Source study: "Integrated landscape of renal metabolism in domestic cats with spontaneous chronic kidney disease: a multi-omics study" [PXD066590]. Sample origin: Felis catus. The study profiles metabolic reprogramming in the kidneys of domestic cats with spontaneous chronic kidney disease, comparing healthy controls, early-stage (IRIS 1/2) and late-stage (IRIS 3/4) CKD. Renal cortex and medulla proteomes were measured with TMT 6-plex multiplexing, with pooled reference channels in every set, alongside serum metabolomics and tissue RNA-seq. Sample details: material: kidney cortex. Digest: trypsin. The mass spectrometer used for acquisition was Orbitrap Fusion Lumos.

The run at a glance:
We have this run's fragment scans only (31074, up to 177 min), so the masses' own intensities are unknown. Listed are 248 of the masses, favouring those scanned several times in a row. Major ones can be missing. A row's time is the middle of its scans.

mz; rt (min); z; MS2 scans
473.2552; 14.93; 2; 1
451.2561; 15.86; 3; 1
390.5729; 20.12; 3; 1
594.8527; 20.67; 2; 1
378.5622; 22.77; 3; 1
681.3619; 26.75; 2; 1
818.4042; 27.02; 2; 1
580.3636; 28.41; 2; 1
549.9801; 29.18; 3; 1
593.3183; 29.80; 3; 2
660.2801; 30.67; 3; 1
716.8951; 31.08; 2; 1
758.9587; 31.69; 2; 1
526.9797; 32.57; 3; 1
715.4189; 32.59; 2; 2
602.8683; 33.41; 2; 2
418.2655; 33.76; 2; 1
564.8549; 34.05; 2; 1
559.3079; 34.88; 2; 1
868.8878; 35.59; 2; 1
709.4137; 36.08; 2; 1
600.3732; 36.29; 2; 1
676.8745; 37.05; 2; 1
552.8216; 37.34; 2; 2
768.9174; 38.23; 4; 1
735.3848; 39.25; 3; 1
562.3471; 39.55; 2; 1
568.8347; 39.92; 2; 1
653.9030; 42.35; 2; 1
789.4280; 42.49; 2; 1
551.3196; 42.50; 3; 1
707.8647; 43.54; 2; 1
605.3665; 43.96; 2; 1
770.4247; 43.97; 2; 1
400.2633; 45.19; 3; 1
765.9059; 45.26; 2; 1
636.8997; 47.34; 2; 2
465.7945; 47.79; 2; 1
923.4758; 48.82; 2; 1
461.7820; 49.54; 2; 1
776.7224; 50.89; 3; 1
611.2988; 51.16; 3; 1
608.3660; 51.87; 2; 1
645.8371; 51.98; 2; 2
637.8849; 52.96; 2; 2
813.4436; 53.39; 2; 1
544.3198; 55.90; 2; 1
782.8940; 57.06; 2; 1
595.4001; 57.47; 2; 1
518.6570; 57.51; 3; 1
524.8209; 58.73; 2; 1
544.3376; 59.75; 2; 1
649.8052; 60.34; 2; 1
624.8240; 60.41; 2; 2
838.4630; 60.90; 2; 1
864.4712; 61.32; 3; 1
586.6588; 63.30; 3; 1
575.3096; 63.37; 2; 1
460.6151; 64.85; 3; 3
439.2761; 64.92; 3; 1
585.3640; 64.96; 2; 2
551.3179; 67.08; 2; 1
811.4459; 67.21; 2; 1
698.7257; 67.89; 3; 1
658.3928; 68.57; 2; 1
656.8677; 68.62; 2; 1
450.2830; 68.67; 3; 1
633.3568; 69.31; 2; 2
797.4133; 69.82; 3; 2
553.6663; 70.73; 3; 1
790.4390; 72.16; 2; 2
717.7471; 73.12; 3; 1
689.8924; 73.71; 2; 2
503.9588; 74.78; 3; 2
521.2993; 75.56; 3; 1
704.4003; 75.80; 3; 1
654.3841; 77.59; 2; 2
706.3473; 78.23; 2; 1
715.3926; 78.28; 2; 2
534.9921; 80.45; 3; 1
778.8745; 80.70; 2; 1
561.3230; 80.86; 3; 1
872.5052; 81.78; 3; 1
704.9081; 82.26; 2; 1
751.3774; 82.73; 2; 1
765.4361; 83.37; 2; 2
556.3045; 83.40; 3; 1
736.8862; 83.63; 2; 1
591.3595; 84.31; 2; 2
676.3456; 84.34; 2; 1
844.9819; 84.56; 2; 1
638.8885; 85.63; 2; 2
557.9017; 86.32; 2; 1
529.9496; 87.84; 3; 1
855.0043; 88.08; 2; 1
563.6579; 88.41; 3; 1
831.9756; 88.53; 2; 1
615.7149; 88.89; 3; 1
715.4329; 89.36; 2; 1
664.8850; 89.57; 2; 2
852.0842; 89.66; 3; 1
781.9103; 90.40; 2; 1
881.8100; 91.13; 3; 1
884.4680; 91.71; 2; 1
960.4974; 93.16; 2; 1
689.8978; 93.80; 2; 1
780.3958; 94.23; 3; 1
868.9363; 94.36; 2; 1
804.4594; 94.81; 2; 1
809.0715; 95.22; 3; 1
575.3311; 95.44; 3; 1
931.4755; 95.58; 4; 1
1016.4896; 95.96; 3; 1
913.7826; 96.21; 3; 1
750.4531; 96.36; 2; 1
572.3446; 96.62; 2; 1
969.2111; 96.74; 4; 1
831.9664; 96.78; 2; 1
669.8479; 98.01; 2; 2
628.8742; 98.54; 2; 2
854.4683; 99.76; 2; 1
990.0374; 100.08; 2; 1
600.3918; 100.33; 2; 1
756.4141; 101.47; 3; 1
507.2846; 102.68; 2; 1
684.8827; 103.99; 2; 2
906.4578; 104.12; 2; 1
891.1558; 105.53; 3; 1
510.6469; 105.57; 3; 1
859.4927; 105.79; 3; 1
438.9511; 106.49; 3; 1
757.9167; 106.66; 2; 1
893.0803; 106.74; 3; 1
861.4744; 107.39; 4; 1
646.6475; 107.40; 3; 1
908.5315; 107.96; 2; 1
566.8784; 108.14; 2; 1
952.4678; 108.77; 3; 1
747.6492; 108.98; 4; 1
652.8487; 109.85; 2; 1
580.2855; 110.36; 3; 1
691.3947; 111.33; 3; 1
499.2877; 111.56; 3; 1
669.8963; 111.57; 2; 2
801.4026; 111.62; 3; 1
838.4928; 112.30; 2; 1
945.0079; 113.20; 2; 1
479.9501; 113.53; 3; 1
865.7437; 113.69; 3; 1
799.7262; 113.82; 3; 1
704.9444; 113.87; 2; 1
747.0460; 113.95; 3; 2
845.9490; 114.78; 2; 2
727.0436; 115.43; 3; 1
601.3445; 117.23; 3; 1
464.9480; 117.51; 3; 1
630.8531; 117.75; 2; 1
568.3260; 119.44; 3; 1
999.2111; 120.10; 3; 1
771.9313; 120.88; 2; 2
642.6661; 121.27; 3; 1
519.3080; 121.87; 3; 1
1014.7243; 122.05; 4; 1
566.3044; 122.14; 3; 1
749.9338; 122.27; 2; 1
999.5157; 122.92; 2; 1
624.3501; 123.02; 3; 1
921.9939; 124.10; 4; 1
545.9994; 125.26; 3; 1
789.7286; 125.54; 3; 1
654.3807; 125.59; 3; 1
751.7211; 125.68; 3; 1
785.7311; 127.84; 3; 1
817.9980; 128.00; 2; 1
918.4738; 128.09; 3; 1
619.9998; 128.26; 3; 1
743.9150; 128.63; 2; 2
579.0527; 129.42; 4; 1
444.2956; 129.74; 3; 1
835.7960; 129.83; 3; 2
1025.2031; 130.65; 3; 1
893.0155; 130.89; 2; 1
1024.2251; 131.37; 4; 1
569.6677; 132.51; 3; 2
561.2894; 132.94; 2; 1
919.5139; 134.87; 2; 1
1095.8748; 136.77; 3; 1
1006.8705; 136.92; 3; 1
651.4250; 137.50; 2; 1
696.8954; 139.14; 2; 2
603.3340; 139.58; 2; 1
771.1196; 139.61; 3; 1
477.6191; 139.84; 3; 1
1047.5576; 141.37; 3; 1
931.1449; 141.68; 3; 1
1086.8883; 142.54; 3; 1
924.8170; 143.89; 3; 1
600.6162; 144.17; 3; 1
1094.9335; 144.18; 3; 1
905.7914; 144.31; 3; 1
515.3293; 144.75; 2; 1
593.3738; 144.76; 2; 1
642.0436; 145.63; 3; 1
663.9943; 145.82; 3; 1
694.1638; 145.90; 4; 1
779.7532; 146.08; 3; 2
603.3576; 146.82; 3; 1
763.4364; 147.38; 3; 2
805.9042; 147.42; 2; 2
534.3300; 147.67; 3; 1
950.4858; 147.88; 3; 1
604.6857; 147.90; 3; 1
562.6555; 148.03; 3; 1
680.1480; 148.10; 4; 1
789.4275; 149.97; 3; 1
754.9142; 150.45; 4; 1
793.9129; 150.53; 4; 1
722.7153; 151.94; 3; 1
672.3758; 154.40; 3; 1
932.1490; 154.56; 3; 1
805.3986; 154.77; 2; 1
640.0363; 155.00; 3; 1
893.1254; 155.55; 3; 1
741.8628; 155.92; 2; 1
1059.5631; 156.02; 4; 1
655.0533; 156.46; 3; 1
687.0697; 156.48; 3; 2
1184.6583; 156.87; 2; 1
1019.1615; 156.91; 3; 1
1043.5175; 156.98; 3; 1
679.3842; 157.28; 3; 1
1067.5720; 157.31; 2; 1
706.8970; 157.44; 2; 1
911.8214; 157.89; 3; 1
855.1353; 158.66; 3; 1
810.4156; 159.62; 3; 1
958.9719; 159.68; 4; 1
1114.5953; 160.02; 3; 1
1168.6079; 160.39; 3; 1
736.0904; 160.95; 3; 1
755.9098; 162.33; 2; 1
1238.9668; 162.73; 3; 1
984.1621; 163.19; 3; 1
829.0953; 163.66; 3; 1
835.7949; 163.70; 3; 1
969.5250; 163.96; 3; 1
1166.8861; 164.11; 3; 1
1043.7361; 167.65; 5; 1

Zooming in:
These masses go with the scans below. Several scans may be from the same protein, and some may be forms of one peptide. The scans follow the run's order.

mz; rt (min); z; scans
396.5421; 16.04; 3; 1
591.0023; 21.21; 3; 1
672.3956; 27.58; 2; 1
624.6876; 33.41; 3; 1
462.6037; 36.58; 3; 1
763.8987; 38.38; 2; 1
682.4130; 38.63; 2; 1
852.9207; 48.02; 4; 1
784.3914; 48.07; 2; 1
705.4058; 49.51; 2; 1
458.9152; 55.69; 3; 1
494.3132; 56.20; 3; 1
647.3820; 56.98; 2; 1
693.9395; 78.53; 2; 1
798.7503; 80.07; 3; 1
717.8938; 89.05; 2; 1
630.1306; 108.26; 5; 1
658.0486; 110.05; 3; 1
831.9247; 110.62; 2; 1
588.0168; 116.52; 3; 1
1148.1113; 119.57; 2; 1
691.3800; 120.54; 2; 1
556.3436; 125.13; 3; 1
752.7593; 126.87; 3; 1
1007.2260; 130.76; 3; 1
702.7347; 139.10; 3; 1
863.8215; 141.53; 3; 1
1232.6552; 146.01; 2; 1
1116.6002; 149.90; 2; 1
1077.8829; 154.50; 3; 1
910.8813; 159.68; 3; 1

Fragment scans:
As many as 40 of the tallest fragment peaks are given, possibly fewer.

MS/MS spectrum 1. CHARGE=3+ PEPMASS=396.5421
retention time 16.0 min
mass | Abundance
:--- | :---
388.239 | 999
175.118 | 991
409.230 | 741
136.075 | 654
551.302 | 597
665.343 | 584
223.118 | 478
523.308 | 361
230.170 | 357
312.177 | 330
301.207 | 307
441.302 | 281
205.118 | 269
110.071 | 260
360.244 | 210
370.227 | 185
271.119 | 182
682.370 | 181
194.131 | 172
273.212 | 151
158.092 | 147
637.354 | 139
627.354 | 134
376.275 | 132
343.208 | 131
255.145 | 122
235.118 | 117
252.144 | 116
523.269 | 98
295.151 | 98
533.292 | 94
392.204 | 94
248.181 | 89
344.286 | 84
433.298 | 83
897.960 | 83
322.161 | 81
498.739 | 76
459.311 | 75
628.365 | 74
ID: [+229.1629]-ASYNNPHR
Reliability: 0.99
From: UV excision repair protein RAD23 (RAD23A, A0ABI8ARV7)
Labelled peaks:
  110.071 H immonium
  136.075 Y immonium
  158.092 y1-NH3
  175.118 y1
  205.118 y3++
  230.170 cleaved tag
  235.118 internal-PH
  273.212 a1
  295.151 y2-NH3
  301.207 b1
  312.177 y2
  360.244 a2
  370.227 b2-H2O
  388.239 b2
  392.204 y3-NH3
  409.230 y3
  498.739 b7-NH3++
  523.269 y4
  523.308 a3
  533.292 b3-H2O
  551.302 b3
  637.354 a4
  665.343 b4

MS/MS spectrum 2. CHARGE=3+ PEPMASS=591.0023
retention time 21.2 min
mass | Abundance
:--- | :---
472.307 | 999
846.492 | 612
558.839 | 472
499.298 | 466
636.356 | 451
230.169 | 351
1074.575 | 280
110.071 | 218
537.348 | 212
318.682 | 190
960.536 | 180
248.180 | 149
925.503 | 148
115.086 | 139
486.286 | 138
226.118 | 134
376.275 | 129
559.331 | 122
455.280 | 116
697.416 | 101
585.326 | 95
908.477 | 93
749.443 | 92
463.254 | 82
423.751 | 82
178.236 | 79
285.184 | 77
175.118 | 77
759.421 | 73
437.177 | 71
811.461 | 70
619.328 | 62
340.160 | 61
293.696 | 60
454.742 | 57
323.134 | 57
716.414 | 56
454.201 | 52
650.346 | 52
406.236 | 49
ID: K[+229.1629]NPQNNPIHPNLR
Reliability: 0.80
Next best: [+229.1629]-KNPQNNPIHPNLR 0.20
Too few site-determining ions to place the modification firmly.
From: Aminopeptidase N (ANPEP, P79171)
Labelled peaks, assuming the first:
  110.071 H immonium
  175.118 y1
  226.118 internal-PQ
  230.169 cleaved tag
  285.184 b3++
  318.682 y5++
  340.160 internal-NPQ
  406.236 b5++
  423.751 y7++
  454.201 internal-NPQN
  454.742 b6-NH3++
  455.280 b2-NH3
  463.254 b6++
  472.307 b2
  499.298 y4
  585.326 parent-NH3+++
  619.328 y5-NH3
  636.356 y5
  650.346 y11++
  697.416 b4
  749.443 y6
  811.461 b5
  846.492 y7
  908.477 b6-NH3
  925.503 b6
  960.536 y8
  1074.575 y9

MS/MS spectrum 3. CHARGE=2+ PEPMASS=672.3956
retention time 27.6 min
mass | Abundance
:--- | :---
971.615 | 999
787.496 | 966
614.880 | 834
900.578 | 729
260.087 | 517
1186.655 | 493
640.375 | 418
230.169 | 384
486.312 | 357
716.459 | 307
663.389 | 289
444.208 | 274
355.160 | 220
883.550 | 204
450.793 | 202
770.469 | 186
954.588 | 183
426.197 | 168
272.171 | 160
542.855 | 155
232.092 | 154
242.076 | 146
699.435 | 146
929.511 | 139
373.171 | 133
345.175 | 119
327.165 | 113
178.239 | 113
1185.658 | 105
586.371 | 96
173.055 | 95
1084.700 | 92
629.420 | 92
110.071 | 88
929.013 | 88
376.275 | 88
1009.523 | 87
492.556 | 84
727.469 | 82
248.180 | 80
ID: DGSIAIASK[+229.1629]PR
Reliability: 0.99
From: Succinyl-CoA:3-ketoacid-coenzyme A transferase (OXCT1, A0ABI7Z214)
Labelled peaks:
  173.055 b2
  230.169 cleaved tag
  232.092 a3
  242.076 b3-H2O
  260.087 b3
  272.171 y2
  345.175 a4
  355.160 b4-H2O
  373.171 b4
  426.197 b5-H2O
  444.208 b5
  450.793 y6++
  486.312 y7++
  542.855 y8++
  586.371 y9++
  614.880 y10++
  629.420 internal-IASK[+229.1629]
  663.389 parent-H2O++
  699.435 y4-NH3
  716.459 y4
  770.469 y5-NH3
  787.496 y5
  883.550 y6-NH3
  900.578 y6
  954.588 y7-NH3
  971.615 y7
  1084.700 y8

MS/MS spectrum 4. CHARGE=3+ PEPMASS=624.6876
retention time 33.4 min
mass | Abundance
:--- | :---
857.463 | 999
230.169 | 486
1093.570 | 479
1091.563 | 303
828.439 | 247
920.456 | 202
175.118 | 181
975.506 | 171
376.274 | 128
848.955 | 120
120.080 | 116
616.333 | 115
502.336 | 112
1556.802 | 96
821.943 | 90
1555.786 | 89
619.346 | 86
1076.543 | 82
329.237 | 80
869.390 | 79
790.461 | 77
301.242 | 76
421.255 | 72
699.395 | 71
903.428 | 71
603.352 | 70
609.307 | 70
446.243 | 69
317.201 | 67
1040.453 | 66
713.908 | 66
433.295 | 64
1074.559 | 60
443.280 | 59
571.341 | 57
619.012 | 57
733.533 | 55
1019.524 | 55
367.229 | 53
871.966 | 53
ID: [+229.1629]-SEYMENGVK[+229.1629]K[+229.1629]
Reliability: 0.90
From: Aminopeptidase N (ANPEP, P79171)
Labelled peaks:
  230.169 cleaved tag
  317.201 b1
  376.274 y1
  446.243 b2
  502.336 y5++
  609.307 b3
  619.012 parent-NH3+++
  619.346 parent-NH3+++ 13C
  713.908 y8++
  733.533 y2
  869.390 b5
  1040.453 b7

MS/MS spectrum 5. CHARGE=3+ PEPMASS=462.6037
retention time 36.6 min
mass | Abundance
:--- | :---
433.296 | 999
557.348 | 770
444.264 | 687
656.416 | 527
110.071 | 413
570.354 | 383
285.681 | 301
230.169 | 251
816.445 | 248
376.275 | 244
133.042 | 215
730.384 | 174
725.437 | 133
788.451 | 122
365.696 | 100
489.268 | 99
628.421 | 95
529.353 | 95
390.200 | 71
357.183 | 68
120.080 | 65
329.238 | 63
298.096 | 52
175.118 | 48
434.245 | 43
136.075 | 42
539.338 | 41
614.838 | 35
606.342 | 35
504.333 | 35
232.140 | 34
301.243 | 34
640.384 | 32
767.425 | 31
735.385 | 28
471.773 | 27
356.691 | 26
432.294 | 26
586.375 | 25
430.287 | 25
ID: [+229.1629]-VDLVC[+57.0215]HGK[+229.1629]
Reliability: 0.99
From: ethanolamine-phosphate cytidylyltransferase (PCYT2, A0ABI7YH40)
Labelled peaks:
  110.071 H immonium
  133.042 C(cam) immonium
  230.169 cleaved tag
  285.681 y3++
  298.096 internal-C[+57.0215]H
  301.243 a1
  329.238 b1
  357.183 y4-NH3++
  365.696 y4++
  376.275 y1
  433.296 y2
  444.264 b2
  471.773 y6++
  529.353 a3
  539.338 b3-H2O
  557.348 b3
  570.354 y3
  628.421 a4
  656.416 b4
  730.384 y4
  788.451 a5
  816.445 b5

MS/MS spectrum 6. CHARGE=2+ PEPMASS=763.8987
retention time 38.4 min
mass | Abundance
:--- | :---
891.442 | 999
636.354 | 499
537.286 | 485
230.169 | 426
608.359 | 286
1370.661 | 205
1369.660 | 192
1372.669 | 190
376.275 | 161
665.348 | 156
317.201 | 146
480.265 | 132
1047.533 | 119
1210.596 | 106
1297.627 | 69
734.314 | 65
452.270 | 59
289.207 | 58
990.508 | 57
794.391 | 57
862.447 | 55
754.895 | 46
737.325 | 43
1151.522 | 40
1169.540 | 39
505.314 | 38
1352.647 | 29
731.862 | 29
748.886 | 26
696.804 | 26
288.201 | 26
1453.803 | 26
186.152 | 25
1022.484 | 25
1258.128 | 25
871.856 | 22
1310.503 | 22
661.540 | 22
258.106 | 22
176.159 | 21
ID: [+229.1629]-SYGVPEC[+57.0215]EK[+229.1629]
Reliability: 0.99
From: Aminopeptidase N (ANPEP, P79171)
Labelled peaks:
  230.169 cleaved tag
  289.207 a1
  317.201 b1
  376.275 y1
  452.270 a2
  480.265 b2
  505.314 y2
  537.286 b3
  608.359 a4
  636.354 b4
  665.348 y3
  754.895 parent-H2O++
  794.391 y4
  862.447 b6
  891.442 y5
  990.508 y6
  1022.484 b7
  1047.533 y7
  1151.522 b8
  1210.596 y8

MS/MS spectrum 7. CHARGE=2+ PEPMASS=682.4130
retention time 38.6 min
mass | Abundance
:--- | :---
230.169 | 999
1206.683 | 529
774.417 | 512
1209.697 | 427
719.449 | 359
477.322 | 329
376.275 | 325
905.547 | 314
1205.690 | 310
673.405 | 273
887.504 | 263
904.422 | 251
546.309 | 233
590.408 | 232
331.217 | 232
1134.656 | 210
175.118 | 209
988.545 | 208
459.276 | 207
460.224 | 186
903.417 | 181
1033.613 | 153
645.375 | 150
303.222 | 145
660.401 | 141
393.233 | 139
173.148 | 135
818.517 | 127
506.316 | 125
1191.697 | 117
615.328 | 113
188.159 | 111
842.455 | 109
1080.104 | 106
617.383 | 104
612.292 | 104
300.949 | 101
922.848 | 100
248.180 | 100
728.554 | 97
ID: [+229.1629]-TQSVEITK[+229.1629]
Reliability: 0.99
From: CD2 associated protein (CD2AP, A0ABI7XTI8)
Labelled peaks:
  230.169 cleaved tag
  303.222 a1
  331.217 b1
  376.275 y1
  459.276 b2
  477.322 y2
  546.309 b3
  590.408 y3
  617.383 a4
  645.375 b4
  673.405 parent-H2O++
  719.449 y4
  774.417 b5
  818.517 y5
  887.504 b6
  905.547 y6
  988.545 b7
  1033.613 y7

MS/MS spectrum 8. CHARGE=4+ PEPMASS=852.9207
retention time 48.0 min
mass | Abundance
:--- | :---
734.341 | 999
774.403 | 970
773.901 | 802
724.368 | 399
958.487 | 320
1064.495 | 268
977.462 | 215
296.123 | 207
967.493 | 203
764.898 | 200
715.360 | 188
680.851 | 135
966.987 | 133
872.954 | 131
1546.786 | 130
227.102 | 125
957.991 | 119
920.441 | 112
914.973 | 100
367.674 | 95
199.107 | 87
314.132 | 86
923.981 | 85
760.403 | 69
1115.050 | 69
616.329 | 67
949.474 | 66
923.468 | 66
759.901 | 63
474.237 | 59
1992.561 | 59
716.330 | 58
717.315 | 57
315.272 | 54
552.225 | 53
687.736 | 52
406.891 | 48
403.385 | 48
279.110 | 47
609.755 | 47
ID: [+229.1629]-EDK[+229.1629]SPSEESVPTTSPESVSGSVPSSGSSGR
Reliability: 0.90
From: UV excision repair protein RAD23 (RAD23A, A0ABI8ARV7)
Labelled peaks:
  199.107 internal-PT
  227.102 internal-PE
  296.123 internal-PSE-H2O
  314.132 internal-PSE
  367.674 y8++
  474.237 b2
  616.329 b7++
  680.851 b8++
  715.360 b9-H2O++
  716.330 y8-H2O
  717.315 y8-NH3
  724.368 b9++
  734.341 y8
  764.898 b10-H2O++
  773.901 b10++
  774.403 b10++ 13C
  872.954 b12++
  920.441 y10
  923.468 b13++
  957.991 b14-H2O++
  966.987 b14++
  967.493 b14++ 13C
  977.462 y11
  1064.495 y12
  1115.050 b17-NH3++
  1546.786 b10

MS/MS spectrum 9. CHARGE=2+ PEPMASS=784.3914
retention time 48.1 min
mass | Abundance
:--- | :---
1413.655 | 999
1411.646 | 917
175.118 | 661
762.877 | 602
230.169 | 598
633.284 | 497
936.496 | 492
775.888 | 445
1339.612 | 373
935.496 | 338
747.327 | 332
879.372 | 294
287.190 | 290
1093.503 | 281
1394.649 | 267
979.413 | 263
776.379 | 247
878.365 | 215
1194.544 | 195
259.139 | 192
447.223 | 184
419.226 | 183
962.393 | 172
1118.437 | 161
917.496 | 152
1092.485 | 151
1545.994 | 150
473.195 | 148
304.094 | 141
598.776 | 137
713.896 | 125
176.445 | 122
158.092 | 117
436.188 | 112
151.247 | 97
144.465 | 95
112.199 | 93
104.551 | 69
ID: [+229.1629]-GC[+57.0215]ADNMTLTVTR
Reliability: 0.99
From: PDZ and LIM domain 1 (PDLIM1, A0ABI7XWP8)
Labelled peaks:
  158.092 y1-NH3
  175.118 y1
  230.169 cleaved tag
  259.139 y2-NH3
  287.190 b1
  419.226 a2
  447.223 b2
  633.284 b4
  747.327 b5
  878.365 b6
  935.496 y8
  962.393 b7-NH3
  979.413 b7
  1092.485 b8

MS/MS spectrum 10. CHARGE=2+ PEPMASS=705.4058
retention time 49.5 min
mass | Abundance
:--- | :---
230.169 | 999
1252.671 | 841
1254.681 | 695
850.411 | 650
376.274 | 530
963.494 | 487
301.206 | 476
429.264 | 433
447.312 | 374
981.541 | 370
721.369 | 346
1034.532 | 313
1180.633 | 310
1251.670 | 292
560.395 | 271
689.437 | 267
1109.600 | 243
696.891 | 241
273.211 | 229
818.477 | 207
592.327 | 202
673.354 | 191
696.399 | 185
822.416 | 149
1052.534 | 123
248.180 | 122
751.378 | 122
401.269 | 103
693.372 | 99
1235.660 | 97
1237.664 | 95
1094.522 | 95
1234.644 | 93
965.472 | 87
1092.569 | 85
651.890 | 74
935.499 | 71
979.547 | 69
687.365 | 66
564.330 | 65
ID: [+229.1629]-AQYEELAK[+229.1629]
Reliability: 0.99
From: IF rod domain-containing protein (KRT18, A0ABI8AM73)
Labelled peaks:
  230.169 cleaved tag
  273.211 a1
  301.206 b1
  376.274 y1
  401.269 a2
  429.264 b2
  447.312 y2
  560.395 y3
  564.330 a3
  592.327 b3
  689.437 y4
  693.372 a4
  696.399 parent-H2O++
  696.891 parent-NH3++
  721.369 b4
  818.477 y5
  822.416 a5
  850.411 b5
  935.499 a6
  963.494 b6
  981.541 y6
  1034.532 b7
  1092.569 y7-NH3
  1109.600 y7

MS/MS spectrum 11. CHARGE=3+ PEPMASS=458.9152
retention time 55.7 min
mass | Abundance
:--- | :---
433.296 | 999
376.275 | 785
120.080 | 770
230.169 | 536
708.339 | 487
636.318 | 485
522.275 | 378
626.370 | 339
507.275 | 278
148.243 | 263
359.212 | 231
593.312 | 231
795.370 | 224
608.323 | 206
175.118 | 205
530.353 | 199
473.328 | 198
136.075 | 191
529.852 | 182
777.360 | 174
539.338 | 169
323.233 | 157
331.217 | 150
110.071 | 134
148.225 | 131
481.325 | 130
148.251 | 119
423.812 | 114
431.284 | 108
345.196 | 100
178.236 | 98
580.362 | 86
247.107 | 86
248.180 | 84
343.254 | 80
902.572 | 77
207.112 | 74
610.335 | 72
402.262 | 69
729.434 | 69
ID: [+229.1629]-EYADSFGK[+229.1629]
Reliability: 0.99
From: ethanolamine-phosphate cytidylyltransferase (PCYT2, A0ABI7YH40)
Labelled peaks:
  120.080 F immonium
  136.075 Y immonium
  230.169 cleaved tag
  331.217 a1
  359.212 b1
  376.275 y1
  433.296 y2
  522.275 b2
  580.362 y3
  593.312 b3
  708.339 b4
  777.360 b5-H2O
  795.370 b5

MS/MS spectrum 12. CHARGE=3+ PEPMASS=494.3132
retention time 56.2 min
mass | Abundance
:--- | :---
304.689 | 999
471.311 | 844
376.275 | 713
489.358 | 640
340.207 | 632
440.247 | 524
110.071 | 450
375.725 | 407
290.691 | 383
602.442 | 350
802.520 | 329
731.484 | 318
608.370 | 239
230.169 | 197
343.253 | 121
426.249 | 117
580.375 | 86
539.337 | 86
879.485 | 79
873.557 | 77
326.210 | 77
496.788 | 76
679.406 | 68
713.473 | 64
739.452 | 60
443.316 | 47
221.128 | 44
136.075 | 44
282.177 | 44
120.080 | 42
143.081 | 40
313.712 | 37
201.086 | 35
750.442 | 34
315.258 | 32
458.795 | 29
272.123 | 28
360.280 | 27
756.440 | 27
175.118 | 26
ID: [+229.1629]-LQHAAELIK[+229.1629]
Reliability: 0.99
From: BRO1 domain-containing protein (PDCD6IP, A0ABI7WBL9)
Labelled peaks:
  110.071 H immonium
  143.081 internal-AA
  201.086 internal-AE
  230.169 cleaved tag
  272.123 internal-AAE
  304.689 b3++
  315.258 a1
  340.207 b4++
  343.253 b1
  375.725 b5++
  376.275 y1
  440.247 b6++
  443.316 a2
  471.311 b2
  489.358 y2
  496.788 b7++
  580.375 a3
  602.442 y3
  608.370 b3
  679.406 b4
  713.473 y4-H2O
  731.484 y4
  750.442 b5
  802.520 y5
  873.557 y6
  879.485 b6

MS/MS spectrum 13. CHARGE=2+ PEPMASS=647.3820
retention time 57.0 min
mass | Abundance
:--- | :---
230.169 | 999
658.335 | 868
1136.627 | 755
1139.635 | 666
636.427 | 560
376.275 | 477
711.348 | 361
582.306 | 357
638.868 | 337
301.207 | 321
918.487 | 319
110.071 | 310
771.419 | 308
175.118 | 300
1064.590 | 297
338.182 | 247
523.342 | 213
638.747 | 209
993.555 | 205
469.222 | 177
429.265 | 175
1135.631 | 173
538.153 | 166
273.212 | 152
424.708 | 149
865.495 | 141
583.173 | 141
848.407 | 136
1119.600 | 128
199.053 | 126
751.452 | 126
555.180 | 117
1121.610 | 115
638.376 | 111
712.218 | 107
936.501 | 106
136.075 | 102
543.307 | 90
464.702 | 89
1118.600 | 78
ID: [+229.1629]-AQNDLFK[+229.1629]
Reliability: 0.99
From: Aminopeptidase N (ANPEP, P79171)
Labelled peaks:
  230.169 cleaved tag
  273.212 a1
  301.207 b1
  376.275 y1
  429.265 b2
  523.342 y2
  543.307 b3
  636.427 y3
  638.376 parent-H2O++
  638.868 parent-NH3++
  658.335 b4
  751.452 y4
  771.419 b5
  865.495 y5
  918.487 b6
  993.555 y6

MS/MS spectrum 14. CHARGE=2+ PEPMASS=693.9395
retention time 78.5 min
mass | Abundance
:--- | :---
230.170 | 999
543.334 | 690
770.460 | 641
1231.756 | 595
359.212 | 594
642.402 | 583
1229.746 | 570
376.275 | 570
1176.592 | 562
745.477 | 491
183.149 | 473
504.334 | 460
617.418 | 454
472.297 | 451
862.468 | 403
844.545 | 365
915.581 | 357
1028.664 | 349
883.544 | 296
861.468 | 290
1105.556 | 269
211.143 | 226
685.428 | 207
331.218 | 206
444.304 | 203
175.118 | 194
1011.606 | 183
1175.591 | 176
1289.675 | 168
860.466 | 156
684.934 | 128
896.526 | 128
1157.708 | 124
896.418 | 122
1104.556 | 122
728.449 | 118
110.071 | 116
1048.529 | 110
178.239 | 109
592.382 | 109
ID: [+229.1629]-ELAVQIQK[+229.1629]
Reliability: 0.99
From: RNA helicase (EIF4A3, A0ABI7Z4L7)
Labelled peaks:
  230.170 cleaved tag
  331.218 a1
  359.212 b1
  376.275 y1
  444.304 a2
  472.297 b2
  504.334 y2
  543.334 b3
  617.418 y3
  642.402 b4
  684.934 parent-H2O++
  685.428 parent-NH3++
  728.449 y4-NH3
  745.477 y4
  770.460 b5
  844.545 y5
  883.544 b6
  915.581 y6
  1011.606 b7
  1028.664 y7

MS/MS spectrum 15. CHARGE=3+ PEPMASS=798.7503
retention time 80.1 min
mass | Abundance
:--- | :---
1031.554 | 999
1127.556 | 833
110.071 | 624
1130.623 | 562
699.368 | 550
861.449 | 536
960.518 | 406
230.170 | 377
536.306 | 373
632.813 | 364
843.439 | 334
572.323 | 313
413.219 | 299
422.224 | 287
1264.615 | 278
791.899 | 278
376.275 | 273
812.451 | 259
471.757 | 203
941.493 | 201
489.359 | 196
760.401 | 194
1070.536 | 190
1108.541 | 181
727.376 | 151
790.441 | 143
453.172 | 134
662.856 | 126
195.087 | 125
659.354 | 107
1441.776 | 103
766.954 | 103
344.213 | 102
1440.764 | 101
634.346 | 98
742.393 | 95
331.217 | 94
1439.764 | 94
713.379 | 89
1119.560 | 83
ID: [+229.1629]-NLDSTTVAVHGEEIYC[+57.0215]K[+229.1629]
Reliability: 0.99
From: Cysteine and glycine-rich protein 1 (CSRP1, A0ABI7W8H2)
Labelled peaks:
  110.071 H immonium
  195.087 internal-HG
  230.170 cleaved tag
  344.213 b1
  376.275 y1
  453.172 internal-HGEE
  536.306 y2
  572.323 b3
  632.813 y8++
  634.346 b10++
  659.354 b4
  662.856 b11++
  699.368 y3
  727.376 b12++
  742.393 b5-H2O
  760.401 b5
  791.899 b13++
  812.451 y4
  843.439 b6-H2O
  861.449 b6
  941.493 y5
  960.518 b7
  1031.554 b8
  1070.536 y6
  1127.556 y7
  1130.623 b9
  1264.615 y8

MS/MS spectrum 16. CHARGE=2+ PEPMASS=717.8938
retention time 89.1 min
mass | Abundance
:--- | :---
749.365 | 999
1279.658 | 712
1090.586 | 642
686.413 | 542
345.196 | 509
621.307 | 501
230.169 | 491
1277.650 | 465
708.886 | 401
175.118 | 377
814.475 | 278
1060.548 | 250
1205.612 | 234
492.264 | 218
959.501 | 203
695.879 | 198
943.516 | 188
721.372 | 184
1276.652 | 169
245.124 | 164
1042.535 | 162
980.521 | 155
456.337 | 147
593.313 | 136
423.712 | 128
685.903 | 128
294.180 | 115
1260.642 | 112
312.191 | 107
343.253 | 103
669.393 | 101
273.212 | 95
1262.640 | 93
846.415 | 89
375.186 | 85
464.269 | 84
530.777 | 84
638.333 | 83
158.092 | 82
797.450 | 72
ID: [+229.1629]-DFEQPLTISR
Reliability: 0.99
From: PDZ and LIM domain 1 (PDLIM1, A0ABI7XWP8)
Labelled peaks:
  158.092 y1-NH3
  175.118 y1
  230.169 cleaved tag
  245.124 y2-NH3
  294.180 internal-PLT-H2O
  312.191 internal-PLT
  345.196 b1
  464.269 a2
  492.264 b2
  593.313 a3
  621.307 b3
  669.393 y6-NH3
  686.413 y6
  708.886 parent-H2O++
  721.372 a4
  749.365 b4
  797.450 y7-NH3
  814.475 y7
  846.415 b5
  943.516 y8
  959.501 b6
  1042.535 b7-H2O
  1060.548 b7
  1090.586 y9

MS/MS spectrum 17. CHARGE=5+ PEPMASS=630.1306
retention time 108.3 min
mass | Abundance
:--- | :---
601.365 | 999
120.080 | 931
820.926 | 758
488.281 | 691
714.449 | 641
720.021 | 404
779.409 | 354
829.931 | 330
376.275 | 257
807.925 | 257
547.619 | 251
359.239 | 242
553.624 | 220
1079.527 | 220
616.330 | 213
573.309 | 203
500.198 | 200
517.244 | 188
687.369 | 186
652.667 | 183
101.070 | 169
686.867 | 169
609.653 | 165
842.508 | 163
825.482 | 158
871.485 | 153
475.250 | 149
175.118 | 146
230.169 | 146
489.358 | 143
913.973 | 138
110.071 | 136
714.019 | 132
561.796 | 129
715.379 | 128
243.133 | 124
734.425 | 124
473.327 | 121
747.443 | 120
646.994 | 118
ID: [+229.1629]-IVEYHHNHIGQTPAESDFQLLEIAR
Reliability: 0.99
From: FERM, ARHGEF and pleckstrin domain-containing protein 1 (FARP1, A0ABI7YJ78)
Labelled peaks:
  101.070 Q immonium
  110.071 H immonium
  120.080 F immonium
  175.118 y1
  230.169 cleaved tag
  243.133 internal-LE
  359.239 y3
  488.281 y4
  500.198 internal-PAESD
  553.624 b12+++
  561.796 b7++
  601.365 y5
  609.653 b14+++
  652.667 b15+++
  686.867 b9++
  687.369 b9++ 13C
  714.449 y6
  715.379 b10++
  720.021 b17+++
  734.425 b4
  779.409 b11++
  820.926 b12-H2O++
  825.482 y7-NH3
  829.931 b12++
  842.508 y7
  871.485 b5
  913.973 b14++
  1079.527 b17++

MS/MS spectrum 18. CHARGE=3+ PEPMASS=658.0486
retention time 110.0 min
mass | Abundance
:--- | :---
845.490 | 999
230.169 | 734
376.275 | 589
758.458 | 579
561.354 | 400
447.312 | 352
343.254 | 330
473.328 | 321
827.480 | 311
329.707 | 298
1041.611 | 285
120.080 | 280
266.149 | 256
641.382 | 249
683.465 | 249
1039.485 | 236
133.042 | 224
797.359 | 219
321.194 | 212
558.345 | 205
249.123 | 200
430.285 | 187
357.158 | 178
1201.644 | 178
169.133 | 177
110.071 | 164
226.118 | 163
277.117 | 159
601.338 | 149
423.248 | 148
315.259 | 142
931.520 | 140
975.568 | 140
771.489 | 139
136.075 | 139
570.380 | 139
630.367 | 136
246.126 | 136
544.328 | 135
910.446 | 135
ID: [+229.1629]-LSQTVSPVC[+57.0215]LPNAK[+229.1629]
Reliability: 0.99
From: chymotrypsin (LOC101091168, A0ABI7W2C9)
Labelled peaks:
  133.042 C(cam) immonium
  230.169 cleaved tag
  315.259 a1
  321.194 y4-NH3++
  329.707 y4++
  343.254 b1
  357.158 internal-PVC[+57.0215]
  376.275 y1
  430.285 b2
  447.312 y2
  544.328 y3-NH3
  558.345 b3
  561.354 y3
  641.382 b4-H2O
  758.458 b5
  771.489 y5
  827.480 b6-H2O
  845.490 b6
  931.520 y6
  1041.611 b8
  1201.644 b9

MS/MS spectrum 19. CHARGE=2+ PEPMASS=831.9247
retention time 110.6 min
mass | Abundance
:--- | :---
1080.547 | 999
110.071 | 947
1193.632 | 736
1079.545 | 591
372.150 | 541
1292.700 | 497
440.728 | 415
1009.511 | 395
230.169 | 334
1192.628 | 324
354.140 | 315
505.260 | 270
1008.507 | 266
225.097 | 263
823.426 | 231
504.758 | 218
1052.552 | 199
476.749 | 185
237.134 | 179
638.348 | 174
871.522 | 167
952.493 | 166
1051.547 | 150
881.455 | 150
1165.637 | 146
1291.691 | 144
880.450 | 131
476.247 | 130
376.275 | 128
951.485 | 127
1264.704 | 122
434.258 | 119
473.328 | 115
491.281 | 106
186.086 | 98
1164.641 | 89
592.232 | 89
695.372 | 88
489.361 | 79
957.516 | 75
ID: [+229.1629]-GFGFGQGAGALVHSE
Reliability: 0.99
From: Cysteine and glycine-rich protein 1 (CSRP1, A0ABI7W8H2)
Labelled peaks:
  110.071 H immonium
  186.086 internal-GAG
  230.169 cleaved tag
  354.140 y3-H2O
  372.150 y3
  434.258 b2
  491.281 b3
  638.348 b4
  695.372 b5
  823.426 b6
  880.450 b7
  951.485 b8
  1008.507 b9
  1051.547 a10
  1079.545 b10
  1164.641 a11
  1192.628 b11
  1291.691 b12

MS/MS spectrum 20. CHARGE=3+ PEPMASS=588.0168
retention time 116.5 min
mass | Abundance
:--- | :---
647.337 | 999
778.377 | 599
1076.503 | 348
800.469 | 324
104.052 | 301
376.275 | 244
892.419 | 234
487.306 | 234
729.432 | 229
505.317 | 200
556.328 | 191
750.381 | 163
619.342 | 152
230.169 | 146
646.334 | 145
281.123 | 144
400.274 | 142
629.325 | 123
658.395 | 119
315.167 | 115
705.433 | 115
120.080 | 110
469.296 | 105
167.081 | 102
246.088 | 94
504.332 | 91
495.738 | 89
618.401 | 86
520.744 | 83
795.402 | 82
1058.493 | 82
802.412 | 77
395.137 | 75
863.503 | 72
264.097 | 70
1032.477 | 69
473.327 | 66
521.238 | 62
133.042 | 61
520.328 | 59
ID: [+229.1629]-VLSEAAVSASLEK[+229.1629]
Reliability: 0.99
From: long-chain-fatty-acid--CoA ligase (ACSL3, A0ABI7ZNN1)
Labelled peaks:
  230.169 cleaved tag
  376.275 y1
  487.306 y2-H2O
  505.317 y2
  618.401 y3
  658.395 b4
  705.433 y4
  729.432 b5
  800.469 b6
  863.503 y6

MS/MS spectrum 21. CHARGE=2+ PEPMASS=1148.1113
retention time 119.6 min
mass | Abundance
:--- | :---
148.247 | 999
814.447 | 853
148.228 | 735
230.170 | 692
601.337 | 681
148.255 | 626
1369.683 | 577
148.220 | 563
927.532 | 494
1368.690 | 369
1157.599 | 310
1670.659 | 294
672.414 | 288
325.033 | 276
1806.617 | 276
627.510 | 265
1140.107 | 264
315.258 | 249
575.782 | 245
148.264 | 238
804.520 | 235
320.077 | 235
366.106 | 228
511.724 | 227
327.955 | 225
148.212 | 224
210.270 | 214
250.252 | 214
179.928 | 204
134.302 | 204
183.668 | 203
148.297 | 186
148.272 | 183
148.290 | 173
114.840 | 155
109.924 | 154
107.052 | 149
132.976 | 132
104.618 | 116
ID: [+229.1629]-IEEVNLPDNINEGQVQVR
Reliability: 0.60
Next best: something unlisted 0.40
From: Prostaglandin reductase 2 (PTGR2, A0ABI8A830), if the peptide is right
Labelled peaks:
  230.170 cleaved tag
  315.258 a1
  601.337 b3
  814.447 b5
  927.532 b6
  1368.690 y12
  1369.683 y12 13C

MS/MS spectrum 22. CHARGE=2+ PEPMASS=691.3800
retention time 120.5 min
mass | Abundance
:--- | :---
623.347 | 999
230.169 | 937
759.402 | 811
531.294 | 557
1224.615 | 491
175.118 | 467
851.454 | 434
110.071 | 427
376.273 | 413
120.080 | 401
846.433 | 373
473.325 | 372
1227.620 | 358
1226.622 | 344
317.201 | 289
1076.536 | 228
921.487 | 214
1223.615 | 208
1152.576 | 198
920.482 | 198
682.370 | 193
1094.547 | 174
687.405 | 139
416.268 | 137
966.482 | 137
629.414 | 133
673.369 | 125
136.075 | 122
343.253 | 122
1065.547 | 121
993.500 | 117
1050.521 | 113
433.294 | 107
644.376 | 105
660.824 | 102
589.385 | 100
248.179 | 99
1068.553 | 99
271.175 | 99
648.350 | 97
ID: [+229.1629]-SVDLDSFTIR
Reliability: 0.99
From: CD2 associated protein (CD2AP, A0ABI7XTI8)
Labelled peaks:
  120.080 F immonium
  175.118 y1
  230.169 cleaved tag
  271.175 y2-NH3
  317.201 b1
  416.268 b2
  531.294 b3
  623.347 y5
  644.376 b4
  682.370 parent-H2O++
  759.402 b5
  846.433 b6
  851.454 y7
  966.482 y8
  993.500 b7
  1065.547 y9
  1076.536 b8-H2O
  1094.547 b8

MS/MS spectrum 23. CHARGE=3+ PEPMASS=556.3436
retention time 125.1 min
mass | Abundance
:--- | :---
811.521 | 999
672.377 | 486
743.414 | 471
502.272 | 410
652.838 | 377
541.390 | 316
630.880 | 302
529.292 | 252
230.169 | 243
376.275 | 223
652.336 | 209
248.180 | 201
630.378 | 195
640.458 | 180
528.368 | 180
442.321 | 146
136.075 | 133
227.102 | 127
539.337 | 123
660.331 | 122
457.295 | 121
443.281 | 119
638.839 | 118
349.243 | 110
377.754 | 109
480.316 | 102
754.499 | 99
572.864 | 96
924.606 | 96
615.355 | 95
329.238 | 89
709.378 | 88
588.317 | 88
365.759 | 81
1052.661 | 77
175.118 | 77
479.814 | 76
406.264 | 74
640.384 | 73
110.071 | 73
ID: [+229.1629]-VLVVGGGIAGLGAAQR
Reliability: 0.99
From: Amine oxidase domain-containing protein (PAOX, A0ABI7X9X9)
Labelled peaks:
  175.118 y1
  230.169 cleaved tag
  329.238 b1
  442.321 b2
  502.272 y5
  541.390 b3
  615.355 y6
  640.458 b4
  672.377 y7
  743.414 y8
  754.499 b6
  811.521 b7
  924.606 b8
  1052.661 b10

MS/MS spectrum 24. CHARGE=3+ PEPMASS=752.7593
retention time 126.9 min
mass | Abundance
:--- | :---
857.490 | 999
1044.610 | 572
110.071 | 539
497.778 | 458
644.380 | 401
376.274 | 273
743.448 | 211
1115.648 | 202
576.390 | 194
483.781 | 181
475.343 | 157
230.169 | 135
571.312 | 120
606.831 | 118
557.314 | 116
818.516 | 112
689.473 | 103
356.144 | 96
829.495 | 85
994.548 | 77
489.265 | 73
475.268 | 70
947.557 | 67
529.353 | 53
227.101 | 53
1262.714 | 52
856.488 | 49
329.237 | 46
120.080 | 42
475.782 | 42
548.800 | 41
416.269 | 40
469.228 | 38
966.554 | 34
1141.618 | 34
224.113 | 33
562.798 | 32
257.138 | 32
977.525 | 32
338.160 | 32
ID: [+229.1629]-VSLDVNHFAPEELTVK[+229.1629]
Reliability: 0.99
From: Heat shock protein beta-1 (HSPB1, M3WWP2)
Labelled peaks:
  110.071 H immonium
  120.080 F immonium
  227.101 internal-PE
  230.169 cleaved tag
  329.237 b1
  356.144 internal-PEE
  376.274 y1
  416.269 b2
  469.228 internal-PEEL
  475.343 y2
  489.265 b7-NH3++
  497.778 b7++
  529.353 b3
  562.798 b8-NH3++
  571.312 b8++
  576.390 y3
  606.831 b9++
  644.380 b4
  689.473 y4
  743.448 b5
  818.516 y5
  829.495 a6
  857.490 b6
  947.557 y6
  966.554 a7
  977.525 b7-NH3
  994.548 b7
  1044.610 y7
  1115.648 y8
  1141.618 b8
  1262.714 y9

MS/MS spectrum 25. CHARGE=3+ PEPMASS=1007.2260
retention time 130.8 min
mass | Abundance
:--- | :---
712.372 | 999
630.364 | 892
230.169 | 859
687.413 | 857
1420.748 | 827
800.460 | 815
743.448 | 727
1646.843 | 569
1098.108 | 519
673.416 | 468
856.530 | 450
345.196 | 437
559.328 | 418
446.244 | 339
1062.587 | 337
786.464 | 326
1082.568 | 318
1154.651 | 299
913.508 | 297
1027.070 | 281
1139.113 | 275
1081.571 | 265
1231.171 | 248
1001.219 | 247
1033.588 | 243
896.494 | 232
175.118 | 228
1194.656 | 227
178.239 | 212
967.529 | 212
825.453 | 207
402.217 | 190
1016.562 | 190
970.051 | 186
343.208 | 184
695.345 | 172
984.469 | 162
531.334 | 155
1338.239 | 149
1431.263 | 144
ID: [+229.1629]-DTIALLC[+57.0215]K[+229.1629]PEPELNAAIPSANPAR
Reliability: 0.99
From: BRO1 domain-containing protein (PDCD6IP, A0ABI7WBL9)
Labelled peaks:
  175.118 y1
  230.169 cleaved tag
  343.208 y3
  345.196 b1
  446.244 b2
  531.334 a3
  559.328 b3
  630.364 b4
  687.413 b8++
  695.345 y7-NH3
  712.372 y7
  743.448 b5
  800.460 b10++
  825.453 y8
  856.530 b6
  896.494 y9
  913.508 b12++
  967.529 y10
  970.051 b13++
  1001.219 parent-H2O+++
  1016.562 b7
  1027.070 b14++
  1062.587 b15++
  1081.571 y11
  1082.568 y18++
  1098.108 b16++
  1139.113 y19++
  1154.651 b17++
  1194.656 y12
  1231.171 y21++
  1338.239 y23++
  1420.748 y14
  1646.843 y16

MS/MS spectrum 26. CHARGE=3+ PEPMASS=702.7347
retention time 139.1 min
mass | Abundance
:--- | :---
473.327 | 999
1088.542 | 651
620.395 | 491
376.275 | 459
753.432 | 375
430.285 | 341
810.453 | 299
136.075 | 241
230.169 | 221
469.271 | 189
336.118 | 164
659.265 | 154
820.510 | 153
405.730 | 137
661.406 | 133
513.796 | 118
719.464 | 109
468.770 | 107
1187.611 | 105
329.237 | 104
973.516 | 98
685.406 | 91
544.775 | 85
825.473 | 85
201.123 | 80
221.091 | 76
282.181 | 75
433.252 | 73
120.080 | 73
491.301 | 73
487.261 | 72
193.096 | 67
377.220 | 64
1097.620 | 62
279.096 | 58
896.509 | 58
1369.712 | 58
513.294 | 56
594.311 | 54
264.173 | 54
ID: [+229.1629]-VTPPEGYDVVTVFPK[+229.1629]
Reliability: 0.99
From: PDZ and LIM domain 1 (PDLIM1, A0ABI7XWP8)
Labelled peaks:
  120.080 F immonium
  136.075 Y immonium
  193.096 internal-GY-CO
  201.123 internal-VT
  221.091 internal-GY
  230.169 cleaved tag
  279.096 internal-YD
  329.237 b1
  336.118 internal-GYD
  376.275 y1
  430.285 b2
  473.327 y2
  620.395 y3
  659.265 internal-PPEGYD
  719.464 y4
  753.432 b5
  810.453 b6
  820.510 y5
  973.516 b7
  1088.542 b8
  1187.611 b9
  1369.712 b11-H2O

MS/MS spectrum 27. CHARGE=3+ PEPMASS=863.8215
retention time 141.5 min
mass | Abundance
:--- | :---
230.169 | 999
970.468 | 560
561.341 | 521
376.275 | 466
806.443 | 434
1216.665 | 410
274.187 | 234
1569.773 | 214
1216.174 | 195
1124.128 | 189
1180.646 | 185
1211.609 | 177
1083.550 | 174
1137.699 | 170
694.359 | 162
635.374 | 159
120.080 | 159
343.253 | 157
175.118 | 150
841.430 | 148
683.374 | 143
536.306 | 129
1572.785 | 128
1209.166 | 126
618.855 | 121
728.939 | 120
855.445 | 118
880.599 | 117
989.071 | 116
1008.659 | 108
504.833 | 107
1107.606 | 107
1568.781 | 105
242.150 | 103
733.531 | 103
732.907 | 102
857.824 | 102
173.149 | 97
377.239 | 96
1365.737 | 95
ID: [+229.1629]-FSTEFELQQLEQFK[+229.1629]K[+229.1629]
Reliability: 0.99
From: Aminopeptidase N (ANPEP, P79171)
Labelled peaks:
  120.080 F immonium
  230.169 cleaved tag
  376.275 y1
  377.239 b1
  504.833 y4++
  694.359 b4
  733.531 y2
  841.430 b5
  857.824 parent-H2O+++
  880.599 y3
  970.468 b6
  1008.659 y4
  1083.550 b7
  1137.699 y5
  1211.609 b8

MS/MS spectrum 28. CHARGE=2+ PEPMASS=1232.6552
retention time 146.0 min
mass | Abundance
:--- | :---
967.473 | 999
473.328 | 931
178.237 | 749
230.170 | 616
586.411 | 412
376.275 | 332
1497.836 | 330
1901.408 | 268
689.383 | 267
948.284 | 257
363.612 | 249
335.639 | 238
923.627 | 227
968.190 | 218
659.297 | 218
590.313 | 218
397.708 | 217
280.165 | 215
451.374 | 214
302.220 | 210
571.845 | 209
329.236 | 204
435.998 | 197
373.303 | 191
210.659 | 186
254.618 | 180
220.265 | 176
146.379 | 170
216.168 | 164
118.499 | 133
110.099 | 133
ID: [+229.1629]-VTC[+57.0215]VYDPLGTIGEEDLPK[+229.1629]
Reliability: 0.90
From: Olfactomedin-like domain-containing protein (OLFML1, A0ABI7ZG61)
Labelled peaks:
  230.170 cleaved tag
  329.236 b1
  376.275 y1
  473.328 y2
  586.411 y3
  590.313 b3
  689.383 b4
  967.473 b6
  1497.836 y12

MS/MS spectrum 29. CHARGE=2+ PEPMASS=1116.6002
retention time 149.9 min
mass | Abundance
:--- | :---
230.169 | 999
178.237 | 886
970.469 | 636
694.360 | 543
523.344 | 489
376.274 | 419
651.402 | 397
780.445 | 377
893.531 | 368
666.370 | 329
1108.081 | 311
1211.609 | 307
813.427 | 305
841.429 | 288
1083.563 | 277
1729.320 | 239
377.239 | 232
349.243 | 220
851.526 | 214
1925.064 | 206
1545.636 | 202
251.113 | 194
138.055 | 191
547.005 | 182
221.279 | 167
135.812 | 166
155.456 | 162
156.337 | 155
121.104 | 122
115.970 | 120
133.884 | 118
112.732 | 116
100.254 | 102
Compared with scan 27, this peptide measures about 357.26 Da lighter. The peaks in common include that scan's b1, b4, b5, b6, b7, b8 and y1. Moved by the same mass: that scan's y3 to 523.344 (y2 here), y4 to 651.402 (y3 here), y5 to 780.445 (y4 here).
ID: [+229.1629]-FSTEFELQQLEQFK[+229.1629]
Reliability: 0.99
From: Aminopeptidase N (ANPEP, P79171)
Labelled peaks:
  230.169 cleaved tag
  349.243 a1
  376.274 y1
  377.239 b1
  523.344 y2
  651.402 y3
  666.370 a4
  694.360 b4
  780.445 y4
  841.429 b5
  893.531 y5
  970.469 b6
  1083.563 b7
  1108.081 parent-NH3++
  1211.609 b8

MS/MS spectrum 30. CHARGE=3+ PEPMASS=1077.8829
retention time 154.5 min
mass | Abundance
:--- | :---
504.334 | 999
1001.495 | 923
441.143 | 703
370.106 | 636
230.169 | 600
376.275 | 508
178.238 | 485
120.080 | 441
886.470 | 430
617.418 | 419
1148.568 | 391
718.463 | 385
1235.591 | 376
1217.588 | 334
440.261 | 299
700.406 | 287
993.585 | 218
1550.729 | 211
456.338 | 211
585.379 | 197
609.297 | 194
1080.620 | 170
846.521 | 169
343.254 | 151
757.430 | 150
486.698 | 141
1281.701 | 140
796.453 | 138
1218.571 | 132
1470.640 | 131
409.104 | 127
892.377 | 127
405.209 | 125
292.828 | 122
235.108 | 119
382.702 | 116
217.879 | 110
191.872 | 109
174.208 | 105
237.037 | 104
ID: [+229.1629]-LLEDGEDFSLSDALDTSNSFQTIQK[+229.1629]
Reliability: 0.99
From: IF rod domain-containing protein (KRT18, A0ABI8AM73)
Labelled peaks:
  120.080 F immonium
  230.169 cleaved tag
  235.108 internal-FS
  343.254 b1
  376.275 y1
  456.338 b2
  504.334 y2
  585.379 b3
  617.418 y3
  700.406 b4
  718.463 y4
  757.430 b5
  846.521 y5
  886.470 b6
  993.585 y6
  1001.495 b7
  1080.620 y7
  1148.568 b8
  1217.588 b9-H2O
  1235.591 b9
  1281.701 y9
  1550.729 b12

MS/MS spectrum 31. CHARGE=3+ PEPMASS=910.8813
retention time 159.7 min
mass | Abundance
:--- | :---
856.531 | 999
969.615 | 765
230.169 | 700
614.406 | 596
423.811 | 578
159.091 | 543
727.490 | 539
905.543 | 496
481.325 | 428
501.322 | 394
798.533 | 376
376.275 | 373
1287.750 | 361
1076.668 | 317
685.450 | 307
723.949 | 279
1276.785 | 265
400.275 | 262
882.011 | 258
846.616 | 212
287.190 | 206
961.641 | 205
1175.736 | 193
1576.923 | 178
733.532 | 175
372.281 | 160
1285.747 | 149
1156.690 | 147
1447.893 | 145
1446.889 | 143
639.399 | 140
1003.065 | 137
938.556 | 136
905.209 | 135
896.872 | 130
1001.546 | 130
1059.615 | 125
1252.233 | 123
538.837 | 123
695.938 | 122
ID: [+229.1629]-GLTLIELWEGLTVDDIK[+229.1629]K[+229.1629]
Reliability: 0.99
From: Succinyl-CoA:3-ketoacid-coenzyme A transferase (OXCT1, A0ABI7Z214)
Labelled peaks:
  159.091 W immonium
  230.169 cleaved tag
  287.190 b1
  372.281 a2
  376.275 y1
  400.275 b2
  423.811 y3++
  481.325 y4++
  501.322 b3
  538.837 y5++
  614.406 b4
  723.949 y9++
  727.490 b5
  733.532 y2
  846.616 y3
  856.531 b6
  905.209 parent-NH3+++
  961.641 y4
  969.615 b7
  1076.668 y5
  1175.736 y6
  1276.785 y7
  1446.889 y9
  1447.893 y9 13C

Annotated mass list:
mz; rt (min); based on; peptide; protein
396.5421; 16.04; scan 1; [+229.1629]-ASYNNPHR; RAD23A
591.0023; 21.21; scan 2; K[+229.1629]NPQNNPIHPNLR (site uncertain); ANPEP
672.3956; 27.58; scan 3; DGSIAIASK[+229.1629]PR; OXCT1
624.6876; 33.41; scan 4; [+229.1629]-SEYMENGVK[+229.1629]K[+229.1629]; ANPEP
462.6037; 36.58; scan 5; [+229.1629]-VDLVC[+57.0215]HGK[+229.1629]; PCYT2
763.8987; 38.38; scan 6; [+229.1629]-SYGVPEC[+57.0215]EK[+229.1629]; ANPEP
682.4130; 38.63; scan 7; [+229.1629]-TQSVEITK[+229.1629]; CD2AP
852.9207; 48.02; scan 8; [+229.1629]-EDK[+229.1629]SPSEESVPTTSPESVSGSVPSSGSSGR; RAD23A
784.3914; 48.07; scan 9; [+229.1629]-GC[+57.0215]ADNMTLTVTR; PDLIM1
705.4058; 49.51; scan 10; [+229.1629]-AQYEELAK[+229.1629]; KRT18
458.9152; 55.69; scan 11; [+229.1629]-EYADSFGK[+229.1629]; PCYT2
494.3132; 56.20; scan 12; [+229.1629]-LQHAAELIK[+229.1629]; PDCD6IP
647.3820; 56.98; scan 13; [+229.1629]-AQNDLFK[+229.1629]; ANPEP
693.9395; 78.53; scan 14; [+229.1629]-ELAVQIQK[+229.1629]; EIF4A3
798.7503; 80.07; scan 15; [+229.1629]-NLDSTTVAVHGEEIYC[+57.0215]K[+229.1629]; CSRP1
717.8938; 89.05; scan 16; [+229.1629]-DFEQPLTISR; PDLIM1
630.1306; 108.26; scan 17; [+229.1629]-IVEYHHNHIGQTPAESDFQLLEIAR; FARP1
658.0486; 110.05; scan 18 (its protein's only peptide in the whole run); [+229.1629]-LSQTVSPVC[+57.0215]LPNAK[+229.1629]; chymotrypsin (A0ABI7W2C9) (rests on one peptide)
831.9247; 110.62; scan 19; [+229.1629]-GFGFGQGAGALVHSE; CSRP1
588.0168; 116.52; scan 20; [+229.1629]-VLSEAAVSASLEK[+229.1629]; ACSL3
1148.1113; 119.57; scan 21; [+229.1629]-IEEVNLPDNINEGQVQVR (uncertain); PTGR2, if the peptide is right
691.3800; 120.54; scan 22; [+229.1629]-SVDLDSFTIR; CD2AP
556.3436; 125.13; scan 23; [+229.1629]-VLVVGGGIAGLGAAQR; PAOX
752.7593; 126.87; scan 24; [+229.1629]-VSLDVNHFAPEELTVK[+229.1629]; HSPB1
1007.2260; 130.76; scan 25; [+229.1629]-DTIALLC[+57.0215]K[+229.1629]PEPELNAAIPSANPAR; PDCD6IP
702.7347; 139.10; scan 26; [+229.1629]-VTPPEGYDVVTVFPK[+229.1629]; PDLIM1
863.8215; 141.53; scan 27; [+229.1629]-FSTEFELQQLEQFK[+229.1629]K[+229.1629]; ANPEP
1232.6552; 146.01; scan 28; [+229.1629]-VTC[+57.0215]VYDPLGTIGEEDLPK[+229.1629]; OLFML1
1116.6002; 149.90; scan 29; [+229.1629]-FSTEFELQQLEQFK[+229.1629]; ANPEP
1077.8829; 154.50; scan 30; [+229.1629]-LLEDGEDFSLSDALDTSNSFQTIQK[+229.1629]; KRT18
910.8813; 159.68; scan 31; [+229.1629]-GLTLIELWEGLTVDDIK[+229.1629]K[+229.1629]; OXCT1

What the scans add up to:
- Scans 1 and 8: 2 peptides of UV excision repair protein RAD23 (RAD23A, A0ABI8ARV7). These scans cover residues 111-140 and 177-184 of its 353 residues.
- Scans 2, 4, 6, 13, 27 and 29: 6 peptides of Aminopeptidase N (ANPEP, P79171). These scans cover residues 195-204, 608-614, 763-771, 782-794 and 910-924 of its 967 residues.
- Scans 3 and 31: 2 peptides of Succinyl-CoA:3-ketoacid-coenzyme A transferase (OXCT1, A0ABI7Z214). These scans cover residues 177-187 and 483-500 of its 520 residues.
- Scans 5 and 11: 2 peptides of ethanolamine-phosphate cytidylyltransferase (PCYT2, A0ABI7YH40). These scans cover residues 140-147 and 270-277 of its 357 residues.
- Scans 7 and 22: 2 peptides of CD2 associated protein (CD2AP, A0ABI7XTI8). These scans cover residues 325-332 and 529-538 of its 710 residues.
- Scans 9, 16 and 26: 3 peptides of PDZ and LIM domain 1 (PDLIM1, A0ABI7XWP8). These scans cover residues 57-66, 106-117 and 349-363 of its 363 residues.
- Scans 10 and 30: 2 peptides of IF rod domain-containing protein (KRT18, A0ABI8AM73). These scans cover residues 254-261 and 383-407 of its 430 residues.
- Scans 12 and 25: 2 peptides of BRO1 domain-containing protein (PDCD6IP, A0ABI7WBL9). These scans cover residues 282-290 and 523-546 of its 882 residues.
- Scans 15 and 19: 2 peptides of Cysteine and glycine-rich protein 1 (CSRP1, A0ABI7W8H2). These scans cover residues 97-113 and 233-247 of its 247 residues.